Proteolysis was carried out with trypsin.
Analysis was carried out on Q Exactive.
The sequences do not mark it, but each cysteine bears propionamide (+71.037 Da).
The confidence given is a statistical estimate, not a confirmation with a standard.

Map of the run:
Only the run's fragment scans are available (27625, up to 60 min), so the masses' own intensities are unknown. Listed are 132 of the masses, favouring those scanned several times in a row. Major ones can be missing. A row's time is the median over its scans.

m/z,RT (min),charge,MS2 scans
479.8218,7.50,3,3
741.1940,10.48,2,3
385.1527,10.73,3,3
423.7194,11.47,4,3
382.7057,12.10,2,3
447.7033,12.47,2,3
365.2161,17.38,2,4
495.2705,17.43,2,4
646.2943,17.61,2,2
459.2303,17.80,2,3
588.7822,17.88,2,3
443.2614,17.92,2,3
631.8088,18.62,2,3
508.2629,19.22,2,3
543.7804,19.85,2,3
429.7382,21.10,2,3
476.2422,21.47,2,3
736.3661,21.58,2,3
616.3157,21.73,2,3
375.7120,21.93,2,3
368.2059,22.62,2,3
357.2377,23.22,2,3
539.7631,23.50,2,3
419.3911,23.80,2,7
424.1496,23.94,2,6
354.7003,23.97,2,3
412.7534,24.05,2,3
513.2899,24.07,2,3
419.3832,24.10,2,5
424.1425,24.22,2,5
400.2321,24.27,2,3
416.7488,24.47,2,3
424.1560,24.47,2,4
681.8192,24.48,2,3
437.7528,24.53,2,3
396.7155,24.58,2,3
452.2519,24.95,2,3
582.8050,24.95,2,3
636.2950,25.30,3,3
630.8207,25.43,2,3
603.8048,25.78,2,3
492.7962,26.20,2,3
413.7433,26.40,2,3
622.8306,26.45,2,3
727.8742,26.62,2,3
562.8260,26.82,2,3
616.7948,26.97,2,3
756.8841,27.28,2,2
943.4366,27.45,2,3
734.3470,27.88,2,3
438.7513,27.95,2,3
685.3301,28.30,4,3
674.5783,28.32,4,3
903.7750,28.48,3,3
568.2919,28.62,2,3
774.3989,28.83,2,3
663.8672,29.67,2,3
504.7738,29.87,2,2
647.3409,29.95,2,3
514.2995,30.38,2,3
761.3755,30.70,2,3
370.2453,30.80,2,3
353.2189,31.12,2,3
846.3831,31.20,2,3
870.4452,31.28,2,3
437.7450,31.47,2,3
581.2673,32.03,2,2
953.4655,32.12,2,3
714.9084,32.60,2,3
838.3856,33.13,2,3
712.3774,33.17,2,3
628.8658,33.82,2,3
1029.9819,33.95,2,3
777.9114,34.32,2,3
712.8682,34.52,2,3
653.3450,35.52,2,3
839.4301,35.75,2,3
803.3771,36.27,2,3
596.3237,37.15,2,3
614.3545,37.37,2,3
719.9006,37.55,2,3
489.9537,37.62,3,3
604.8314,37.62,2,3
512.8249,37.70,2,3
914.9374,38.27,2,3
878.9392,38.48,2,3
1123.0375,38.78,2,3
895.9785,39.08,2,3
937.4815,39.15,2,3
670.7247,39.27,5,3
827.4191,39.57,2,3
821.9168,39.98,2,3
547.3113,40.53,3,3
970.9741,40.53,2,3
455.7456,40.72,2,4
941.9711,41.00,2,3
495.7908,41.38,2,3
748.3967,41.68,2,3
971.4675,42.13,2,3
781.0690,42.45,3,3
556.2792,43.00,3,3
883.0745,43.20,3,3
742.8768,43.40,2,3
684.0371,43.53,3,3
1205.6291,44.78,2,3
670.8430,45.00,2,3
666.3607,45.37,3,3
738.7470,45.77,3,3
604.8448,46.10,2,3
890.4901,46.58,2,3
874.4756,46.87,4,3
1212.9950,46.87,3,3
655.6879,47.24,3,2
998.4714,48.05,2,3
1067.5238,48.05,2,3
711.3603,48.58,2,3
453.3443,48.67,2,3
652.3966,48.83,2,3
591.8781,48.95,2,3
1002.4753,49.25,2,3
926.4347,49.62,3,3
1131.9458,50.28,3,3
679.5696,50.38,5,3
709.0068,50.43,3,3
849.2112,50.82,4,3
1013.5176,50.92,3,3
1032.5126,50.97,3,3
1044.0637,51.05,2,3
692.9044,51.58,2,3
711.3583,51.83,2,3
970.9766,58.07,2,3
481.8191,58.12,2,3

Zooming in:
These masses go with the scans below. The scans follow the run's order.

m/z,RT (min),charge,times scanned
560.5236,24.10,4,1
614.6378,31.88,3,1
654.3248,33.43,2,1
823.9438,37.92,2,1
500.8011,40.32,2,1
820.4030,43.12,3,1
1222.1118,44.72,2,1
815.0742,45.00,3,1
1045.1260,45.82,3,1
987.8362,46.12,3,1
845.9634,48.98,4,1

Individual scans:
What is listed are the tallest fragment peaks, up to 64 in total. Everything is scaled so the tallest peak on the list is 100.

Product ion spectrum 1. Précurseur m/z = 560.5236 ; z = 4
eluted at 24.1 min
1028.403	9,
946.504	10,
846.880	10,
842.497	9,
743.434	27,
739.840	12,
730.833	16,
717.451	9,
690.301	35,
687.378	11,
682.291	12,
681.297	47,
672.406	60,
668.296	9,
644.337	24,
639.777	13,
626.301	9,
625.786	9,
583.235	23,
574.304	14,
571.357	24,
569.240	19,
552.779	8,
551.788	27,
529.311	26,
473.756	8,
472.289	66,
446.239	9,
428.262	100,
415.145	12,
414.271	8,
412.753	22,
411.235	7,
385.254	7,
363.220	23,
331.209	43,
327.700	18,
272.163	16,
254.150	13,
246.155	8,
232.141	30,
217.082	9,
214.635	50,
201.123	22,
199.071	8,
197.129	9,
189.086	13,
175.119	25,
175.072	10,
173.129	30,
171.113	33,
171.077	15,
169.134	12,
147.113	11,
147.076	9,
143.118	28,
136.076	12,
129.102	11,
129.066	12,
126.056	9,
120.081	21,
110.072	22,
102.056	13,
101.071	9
Candidate sequences:
#1 ESDTYQHGQHLTVVDTPVGR (0.90)
Assignments:
* 101.071 = immonium Q
* 102.056 = a1
* 110.072 = immonium H
* 136.076 = immonium Y
* 175.119 = y1
* 189.086 = a2
* 199.071 = b2-H2O
* 214.635 = y4 2+
* 217.082 = b2
* 232.141 = y2
* 254.150 = PVG internal
* 331.209 = y3
* 411.235 = y4-NH3
* 415.145 = b4-H2O
* 428.262 = y4
* 529.311 = y5
* 583.235 = b10-H2O 2+
* 639.777 = b11-H2O 2+
* 644.337 = y6
* 690.301 = b12-H2O 2+
* 739.840 = b13-H2O 2+
* 846.880 = b15-H2O 2+
* 1028.403 = b9-H2O

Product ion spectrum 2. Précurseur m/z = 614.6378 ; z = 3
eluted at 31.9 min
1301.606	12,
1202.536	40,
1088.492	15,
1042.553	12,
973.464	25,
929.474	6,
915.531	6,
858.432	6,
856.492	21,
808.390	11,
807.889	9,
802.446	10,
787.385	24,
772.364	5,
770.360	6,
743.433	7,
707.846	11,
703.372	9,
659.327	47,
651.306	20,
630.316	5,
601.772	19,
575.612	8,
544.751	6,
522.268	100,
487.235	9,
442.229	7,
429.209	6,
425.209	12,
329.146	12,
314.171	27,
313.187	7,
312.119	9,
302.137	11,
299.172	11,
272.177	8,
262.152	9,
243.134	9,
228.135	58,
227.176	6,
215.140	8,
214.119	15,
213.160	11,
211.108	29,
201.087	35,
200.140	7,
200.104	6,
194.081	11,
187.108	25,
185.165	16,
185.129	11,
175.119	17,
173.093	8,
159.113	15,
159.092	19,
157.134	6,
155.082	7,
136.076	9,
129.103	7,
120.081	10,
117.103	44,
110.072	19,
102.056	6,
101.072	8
Candidate sequences:
#1 VQAELVNDWQHPYSR (0.99)
Assignments:
* 101.072 = immonium Q
* 102.056 = immonium E
* 110.072 = immonium H
* 136.076 = immonium Y
* 159.092 = immonium W
* 173.093 = AE-CO internal
* 175.119 = y1
* 185.165 = LV-CO internal
* 200.104 = QA internal
* 200.140 = a2
* 201.087 = AE internal
* 211.108 = b2-NH3
* 213.160 = LV internal
* 214.119 = VN internal
* 215.140 = EL-CO internal
* 228.135 = b2
* 243.134 = EL internal
* 262.152 = y2
* 299.172 = b3
* 314.171 = AEL internal
* 329.146 = QAE internal
* 442.229 = QAEL internal
* 487.235 = y7 2+
* 522.268 = y4
* 544.751 = y8 2+
* 601.772 = y9 2+
* 651.306 = y10 2+
* 659.327 = y5
* 707.846 = y11 2+
* 770.360 = y6-NH3
* 772.364 = y12 2+
* 787.385 = y6
* 807.889 = y13 2+
* 808.390 = y13 2+ 13C
* 973.464 = y7
* 1088.492 = y8
* 1202.536 = y9
* 1301.606 = y10

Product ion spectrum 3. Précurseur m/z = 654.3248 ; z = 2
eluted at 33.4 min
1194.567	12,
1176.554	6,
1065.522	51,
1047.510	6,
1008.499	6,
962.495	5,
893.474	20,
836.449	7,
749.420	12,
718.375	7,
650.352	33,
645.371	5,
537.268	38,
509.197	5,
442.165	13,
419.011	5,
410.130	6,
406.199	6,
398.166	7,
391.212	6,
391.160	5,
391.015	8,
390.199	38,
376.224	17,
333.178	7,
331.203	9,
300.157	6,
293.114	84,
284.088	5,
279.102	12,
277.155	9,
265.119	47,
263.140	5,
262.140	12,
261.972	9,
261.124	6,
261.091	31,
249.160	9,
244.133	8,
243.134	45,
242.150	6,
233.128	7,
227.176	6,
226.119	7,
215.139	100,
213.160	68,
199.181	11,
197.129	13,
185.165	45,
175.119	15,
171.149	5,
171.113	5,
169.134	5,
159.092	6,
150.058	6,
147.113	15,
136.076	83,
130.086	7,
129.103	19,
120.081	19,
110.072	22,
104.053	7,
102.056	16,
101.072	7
Candidate sequences:
#1 LEGDGSVLFGADK (0.90)
Assignments:
* 102.056 = immonium E
* 120.081 = immonium F
* 129.103 = y1-H2O
* 130.086 = y1-NH3
* 147.113 = y1
* 215.139 = a2
* 243.134 = b2
* 244.133 = y2-H2O
* 262.140 = y2
* 300.157 = b3
* 333.178 = y3
* 390.199 = y4
* 391.160 = FGAD internal
* 537.268 = y5
* 650.352 = y6
* 749.420 = y7
* 836.449 = y8
* 893.474 = y9
* 1008.499 = y10
* 1047.510 = y11-H2O
* 1065.522 = y11
* 1176.554 = y12-H2O
* 1194.567 = y12

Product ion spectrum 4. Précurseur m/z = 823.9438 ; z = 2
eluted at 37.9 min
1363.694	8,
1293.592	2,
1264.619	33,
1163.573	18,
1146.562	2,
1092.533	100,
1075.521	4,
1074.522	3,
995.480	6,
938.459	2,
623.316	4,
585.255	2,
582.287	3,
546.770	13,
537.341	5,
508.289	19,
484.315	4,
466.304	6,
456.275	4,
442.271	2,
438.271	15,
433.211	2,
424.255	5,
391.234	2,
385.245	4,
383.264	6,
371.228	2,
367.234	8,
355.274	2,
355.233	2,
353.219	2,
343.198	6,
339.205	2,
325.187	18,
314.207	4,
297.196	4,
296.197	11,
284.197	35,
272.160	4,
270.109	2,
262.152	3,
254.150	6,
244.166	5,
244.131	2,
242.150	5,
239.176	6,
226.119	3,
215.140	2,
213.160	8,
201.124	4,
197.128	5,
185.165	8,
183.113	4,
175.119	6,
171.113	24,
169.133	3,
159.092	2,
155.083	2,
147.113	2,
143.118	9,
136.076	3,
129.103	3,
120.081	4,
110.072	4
Candidate sequences:
#1 AVIVTAPGDTVDFVSR (0.99)
Assignments:
* 120.081 = immonium F
* 143.118 = a2
* 155.083 = PG internal
* 171.113 = b2
* 175.119 = y1
* 183.113 = VT-H2O internal
* 185.165 = VI-CO internal
* 201.124 = VT internal
* 213.160 = VI internal
* 226.119 = APG internal
* 254.150 = VTA-H2O internal
* 262.152 = y2
* 270.109 = PGD internal
* 272.160 = VTA internal
* 284.197 = b3
* 296.197 = IVT-H2O internal
* 314.207 = IVT internal
* 355.274 = a4
* 383.264 = b4
* 385.245 = IVTA internal
* 466.304 = b5-H2O
* 484.315 = b5
* 508.289 = y4
* 537.341 = b6-H2O
* 546.770 = y10 2+
* 582.287 = y11 2+
* 585.255 = PGDTVD internal
* 623.316 = y5
* 938.459 = y8
* 995.480 = y9
* 1074.522 = y10-H2O
* 1075.521 = y10-H2O 13C
* 1092.533 = y10
* 1163.573 = y11
* 1264.619 = y12
* 1363.694 = y13

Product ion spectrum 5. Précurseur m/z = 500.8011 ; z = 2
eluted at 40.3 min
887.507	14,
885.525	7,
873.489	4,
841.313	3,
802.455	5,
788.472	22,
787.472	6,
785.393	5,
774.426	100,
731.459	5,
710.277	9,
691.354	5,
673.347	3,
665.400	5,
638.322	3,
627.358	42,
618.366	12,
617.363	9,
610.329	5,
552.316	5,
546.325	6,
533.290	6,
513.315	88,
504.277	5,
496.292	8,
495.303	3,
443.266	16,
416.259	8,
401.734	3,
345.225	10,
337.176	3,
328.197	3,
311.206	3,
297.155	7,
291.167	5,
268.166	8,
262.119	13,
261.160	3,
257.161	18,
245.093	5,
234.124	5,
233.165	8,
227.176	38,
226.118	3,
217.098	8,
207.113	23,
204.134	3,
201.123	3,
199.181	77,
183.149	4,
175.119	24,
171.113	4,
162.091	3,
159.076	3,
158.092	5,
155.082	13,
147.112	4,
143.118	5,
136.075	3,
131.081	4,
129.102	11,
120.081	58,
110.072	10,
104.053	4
Candidate sequences:
#1 LLFNPAGLR (0.99)
Assignments:
* 120.081 = immonium F
* 143.118 = GL-CO internal
* 158.092 = y1-NH3
* 171.113 = GL internal
* 175.119 = y1
* 199.181 = a2
* 226.118 = PAG internal
* 227.176 = b2
* 233.165 = LF-CO internal
* 234.124 = FN-CO internal
* 257.161 = y5 2+
* 261.160 = LF internal
* 262.119 = FN internal
* 328.197 = y3-NH3
* 345.225 = y3
* 416.259 = y4
* 496.292 = y5-NH3
* 513.315 = y5
* 610.329 = y6-NH3
* 627.358 = y6
* 774.426 = y7
* 887.507 = y8
Further peaks fit a co-eluting peptide: LPGILELSR (2+), giving b3 268.166, y4 504.277, y5 617.363, y7 787.472

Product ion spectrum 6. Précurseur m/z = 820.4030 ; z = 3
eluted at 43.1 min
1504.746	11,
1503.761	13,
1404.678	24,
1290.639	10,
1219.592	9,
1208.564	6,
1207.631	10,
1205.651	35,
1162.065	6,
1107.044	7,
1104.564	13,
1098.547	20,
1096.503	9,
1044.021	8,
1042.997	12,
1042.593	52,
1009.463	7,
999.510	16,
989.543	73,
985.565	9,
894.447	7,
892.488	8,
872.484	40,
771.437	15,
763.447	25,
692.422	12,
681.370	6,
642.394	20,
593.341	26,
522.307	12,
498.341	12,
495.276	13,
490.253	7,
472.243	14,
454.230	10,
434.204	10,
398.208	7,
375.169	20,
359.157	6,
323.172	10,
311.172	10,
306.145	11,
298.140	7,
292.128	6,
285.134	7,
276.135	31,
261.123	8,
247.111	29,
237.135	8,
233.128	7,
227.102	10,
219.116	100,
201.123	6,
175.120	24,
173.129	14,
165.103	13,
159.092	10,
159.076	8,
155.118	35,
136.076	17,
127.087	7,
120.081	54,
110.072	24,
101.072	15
Candidate sequences:
#1 M(ox)VQSPIFHVNADDPEAVAFVTR (0.90)
Assignments:
* 101.072 = immonium Q
* 110.072 = immonium H
* 120.081 = immonium F
* 173.129 = VT-CO internal
* 175.120 = y1
* 201.123 = VT internal
* 219.116 = a2
* 227.102 = PE internal
* 237.135 = HV internal
* 247.111 = b2
* 285.134 = FH internal
* 298.140 = PEA internal
* 311.172 = b3-CH4SO
* 375.169 = b3
* 495.276 = y9 2+
* 522.307 = y4
* 593.341 = y5
* 692.422 = y6
* 763.447 = y7
* 892.488 = y8
* 894.447 = y16 2+
* 989.543 = y9
* 999.510 = y18 2+
* 1042.997 = b19 2+
* 1098.547 = y20-NH3 2+
* 1104.564 = y10
* 1107.044 = y20 2+
* 1219.592 = y11
* 1290.639 = y12
* 1404.678 = y13
* 1503.761 = y14
Further peaks fit a co-eluting peptide: SAFQYGLTEGSPLLR (2+), giving b2 159.076, b3 306.145, b4 434.204, y4 498.341, y6 642.394, y7 771.437, y8 872.484, y9 985.565, y10 1042.593, y11 1205.651

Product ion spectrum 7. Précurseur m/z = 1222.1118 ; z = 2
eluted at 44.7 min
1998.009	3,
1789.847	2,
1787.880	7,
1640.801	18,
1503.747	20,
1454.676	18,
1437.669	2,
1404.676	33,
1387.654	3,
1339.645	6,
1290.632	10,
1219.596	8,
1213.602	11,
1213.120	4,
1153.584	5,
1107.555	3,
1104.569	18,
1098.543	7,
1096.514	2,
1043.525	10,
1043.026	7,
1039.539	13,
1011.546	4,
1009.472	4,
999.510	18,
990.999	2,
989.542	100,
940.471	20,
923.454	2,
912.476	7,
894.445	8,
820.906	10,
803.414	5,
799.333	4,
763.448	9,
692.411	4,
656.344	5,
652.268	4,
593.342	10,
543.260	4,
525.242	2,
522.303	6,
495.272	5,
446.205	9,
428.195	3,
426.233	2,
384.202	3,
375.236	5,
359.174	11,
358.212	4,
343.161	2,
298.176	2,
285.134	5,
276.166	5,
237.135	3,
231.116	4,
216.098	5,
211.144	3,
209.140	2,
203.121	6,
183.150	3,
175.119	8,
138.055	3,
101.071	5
Compared with scan 6, this peptide measures about 15.98 Da lighter. The peaks in common include that scan's y9, y10, y11, y12, y13, y14, y16 2+ and y18 2+.
Candidate sequences:
#1 MVQSPIFHVNADDPEAVAFVTR (0.99)
Assignments:
* 101.071 = immonium Q
* 175.119 = y1
* 183.150 = PI-CO internal
* 203.121 = a2
* 209.140 = HV-CO internal
* 211.144 = PI internal
* 216.098 = QS internal
* 231.116 = b2
* 237.135 = HV internal
* 276.166 = y2
* 285.134 = FH internal
* 298.176 = SPI internal
* 358.212 = y3-NH3
* 359.174 = b3
* 375.236 = y3
* 384.202 = FHV internal
* 426.233 = QSPI internal
* 428.195 = b4-H2O
* 446.205 = b4
* 495.272 = PIFH internal
* 522.303 = y4
* 543.260 = b5
* 593.342 = y5
* 656.344 = b6
* 692.411 = y6
* 763.448 = y7
* 803.414 = b7
* 820.906 = y15 2+
* 894.445 = y16 2+
* 912.476 = a8
* 940.471 = b8
* 989.542 = y9
* 990.999 = y18-NH3 2+
* 999.510 = y18 2+
* 1011.546 = a9
* 1039.539 = b9
* 1043.026 = y19 2+
* 1043.525 = y19 2+ 13C
* 1098.543 = y20-NH3 2+
* 1104.569 = y10
* 1153.584 = b10
* 1213.602 = precursor-NH3 2+
* 1219.596 = y11
* 1290.632 = y12
* 1339.645 = b12
* 1387.654 = y13-NH3
* 1404.676 = y13
* 1454.676 = b13
* 1503.747 = y14
* 1640.801 = y15
* 1787.880 = y16
* 1998.009 = y18

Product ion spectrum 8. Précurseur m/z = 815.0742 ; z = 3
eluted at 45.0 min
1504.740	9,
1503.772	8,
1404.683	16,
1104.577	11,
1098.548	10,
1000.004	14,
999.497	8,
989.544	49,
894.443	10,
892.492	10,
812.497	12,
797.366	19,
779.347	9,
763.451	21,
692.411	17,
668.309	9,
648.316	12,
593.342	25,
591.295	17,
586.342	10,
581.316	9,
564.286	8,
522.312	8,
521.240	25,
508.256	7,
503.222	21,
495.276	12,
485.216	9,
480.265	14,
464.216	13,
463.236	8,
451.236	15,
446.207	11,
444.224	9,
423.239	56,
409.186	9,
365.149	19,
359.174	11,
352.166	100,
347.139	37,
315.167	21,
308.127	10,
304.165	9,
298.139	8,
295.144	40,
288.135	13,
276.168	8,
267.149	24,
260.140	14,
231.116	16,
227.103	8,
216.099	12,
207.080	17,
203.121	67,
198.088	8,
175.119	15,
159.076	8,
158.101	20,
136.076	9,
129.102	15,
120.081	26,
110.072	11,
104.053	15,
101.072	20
Same neutral mass as scan 7, in a different charge state and at about the same time. Recurring here: that scan's y4, y5, y6, y7, y9, y10, y13 and y16 2+.
Candidate sequences:
#1 MVQSPIFHVNADDPEAVAFVTR (0.99)
Assignments:
* 101.072 = immonium Q
* 104.053 = immonium M
* 110.072 = immonium H
* 120.081 = immonium F
* 175.119 = y1
* 203.121 = a2
* 231.116 = b2
* 276.168 = y2
* 298.139 = PEA internal
* 315.167 = VQS internal
* 359.174 = b3
* 446.207 = b4
* 495.276 = y9 2+
* 522.312 = y4
* 593.342 = y5
* 692.411 = y6
* 763.451 = y7
* 892.492 = y8
* 894.443 = y16 2+
* 989.544 = y9
* 1098.548 = y20-NH3 2+
* 1104.577 = y10
* 1404.683 = y13

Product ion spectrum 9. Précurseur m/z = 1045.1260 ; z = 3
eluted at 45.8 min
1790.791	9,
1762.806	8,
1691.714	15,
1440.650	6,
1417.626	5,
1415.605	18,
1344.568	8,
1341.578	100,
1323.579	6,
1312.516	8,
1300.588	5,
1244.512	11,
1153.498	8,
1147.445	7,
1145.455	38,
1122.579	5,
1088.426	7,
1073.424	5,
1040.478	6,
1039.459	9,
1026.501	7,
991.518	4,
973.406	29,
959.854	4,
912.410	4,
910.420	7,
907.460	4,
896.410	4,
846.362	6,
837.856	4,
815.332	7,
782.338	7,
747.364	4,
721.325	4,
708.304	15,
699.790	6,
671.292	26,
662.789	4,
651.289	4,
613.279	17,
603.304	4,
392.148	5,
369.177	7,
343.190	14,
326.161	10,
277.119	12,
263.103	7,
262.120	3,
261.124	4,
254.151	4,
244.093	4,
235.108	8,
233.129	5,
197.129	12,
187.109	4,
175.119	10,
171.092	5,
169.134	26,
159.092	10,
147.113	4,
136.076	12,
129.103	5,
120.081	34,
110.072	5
Candidate sequences:
#1 WRPYSGYENFDFEVPVGDGTSDCYTR at M+2 (0.99)
Assignments:
* 120.081 = immonium F
* 136.076 = immonium Y
* 159.092 = immonium W
* 169.134 = VP-CO internal
* 175.119 = y1
* 197.129 = VP internal
* 233.129 = PY-CO internal
* 235.108 = FD-CO internal
* 244.093 = EN internal
* 254.151 = PVG internal
* 261.124 = PY internal
* 262.120 = NF internal
* 263.103 = FD internal
* 277.119 = FE internal
* 326.161 = b2-NH3
* 343.190 = b2
* 369.177 = PVGD internal
* 392.148 = DFE internal
* 603.304 = b4
* 613.279 = y4
* 662.789 = y12-NH3 2+
* 671.292 = y12 2+
* 699.790 = b11-NH3 2+
* 708.304 = b11 2+
* 747.364 = b6
* 815.332 = y6
* 837.856 = b13-NH3 2+
* 846.362 = b13 2+
* 910.420 = b7
* 973.406 = y8
* 1039.459 = b8
* 1088.426 = y9
* 1145.455 = y10
* 1153.498 = b9
* 1244.512 = y11
* 1300.588 = b10
* 1323.579 = y12-H2O
* 1341.578 = y12
* 1415.605 = b11
* 1440.650 = y13
* 1691.714 = b13
* 1790.791 = b14

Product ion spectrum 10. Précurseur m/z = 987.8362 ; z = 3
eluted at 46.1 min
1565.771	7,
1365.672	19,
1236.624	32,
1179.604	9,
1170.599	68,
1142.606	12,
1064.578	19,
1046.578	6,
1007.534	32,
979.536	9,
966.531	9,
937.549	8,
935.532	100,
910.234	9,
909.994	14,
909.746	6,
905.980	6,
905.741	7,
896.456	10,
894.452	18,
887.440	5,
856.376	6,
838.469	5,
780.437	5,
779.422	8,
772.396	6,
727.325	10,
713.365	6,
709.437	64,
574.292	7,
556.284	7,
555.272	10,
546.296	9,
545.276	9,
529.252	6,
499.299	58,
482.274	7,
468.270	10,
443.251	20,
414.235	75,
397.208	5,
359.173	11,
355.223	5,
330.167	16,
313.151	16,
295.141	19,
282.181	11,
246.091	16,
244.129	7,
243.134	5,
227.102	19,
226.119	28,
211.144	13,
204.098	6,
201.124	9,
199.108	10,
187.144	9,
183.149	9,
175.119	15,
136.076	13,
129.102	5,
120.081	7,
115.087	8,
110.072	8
Candidate sequences:
#1 MNIVLAHDLYPQSLEGDEPEPLPQVR at M+1 (0.98)
Assignments:
* 110.072 = immonium H
* 136.076 = immonium Y
* 175.119 = y1
* 183.149 = PL-CO internal
* 199.108 = EP-CO internal
* 201.124 = SL internal
* 211.144 = PL internal
* 226.119 = PQ internal
* 227.102 = EP internal
* 243.134 = LE internal
* 246.091 = b2
* 295.141 = PQS-H2O internal
* 313.151 = PQS internal
* 330.167 = SLE internal
* 355.223 = y6 2+
* 359.173 = b3
* 468.270 = y8 2+
* 482.274 = y4-NH3
* 499.299 = y4
* 709.437 = y6
* 779.422 = b7
* 887.440 = y16-NH3 2+
* 894.452 = b8
* 935.532 = y8
* 979.536 = a9
* 1007.534 = b9
* 1064.578 = y9
* 1142.606 = a10
* 1170.599 = b10
* 1179.604 = y10
* 1236.624 = y11
* 1365.672 = y12
* 1565.771 = y14

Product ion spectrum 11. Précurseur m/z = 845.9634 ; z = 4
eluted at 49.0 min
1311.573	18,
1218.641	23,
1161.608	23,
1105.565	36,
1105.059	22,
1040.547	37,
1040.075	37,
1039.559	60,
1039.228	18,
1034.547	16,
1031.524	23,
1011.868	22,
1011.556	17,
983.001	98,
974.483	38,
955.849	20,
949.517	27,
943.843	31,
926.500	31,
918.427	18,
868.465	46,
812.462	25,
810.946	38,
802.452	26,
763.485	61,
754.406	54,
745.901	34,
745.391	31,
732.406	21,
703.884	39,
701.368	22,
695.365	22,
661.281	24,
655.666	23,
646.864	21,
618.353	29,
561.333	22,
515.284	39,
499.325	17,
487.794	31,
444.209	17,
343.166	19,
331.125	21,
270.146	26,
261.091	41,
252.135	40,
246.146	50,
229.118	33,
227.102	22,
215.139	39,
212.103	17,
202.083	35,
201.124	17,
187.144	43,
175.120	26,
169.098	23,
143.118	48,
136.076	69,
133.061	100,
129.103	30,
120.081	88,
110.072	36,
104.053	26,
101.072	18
Candidate sequences: no peptide assigned

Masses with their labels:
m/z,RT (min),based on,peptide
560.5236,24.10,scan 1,ESDTYQHGQHLTVVDTPVGR
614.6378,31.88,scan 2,VQAELVNDWQHPYSR
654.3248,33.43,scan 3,LEGDGSVLFGADK
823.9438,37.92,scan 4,AVIVTAPGDTVDFVSR
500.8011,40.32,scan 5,LLFNPAGLR
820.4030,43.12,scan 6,M(ox)VQSPIFHVNADDPEAVAFVTR
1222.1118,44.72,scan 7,MVQSPIFHVNADDPEAVAFVTR
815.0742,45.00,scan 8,MVQSPIFHVNADDPEAVAFVTR
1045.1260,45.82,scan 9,WRPYSGYENFDFEVPVGDGTSDCYTR at M+2
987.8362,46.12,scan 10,MNIVLAHDLYPQSLEGDEPEPLPQVR at M+1
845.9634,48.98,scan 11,unknown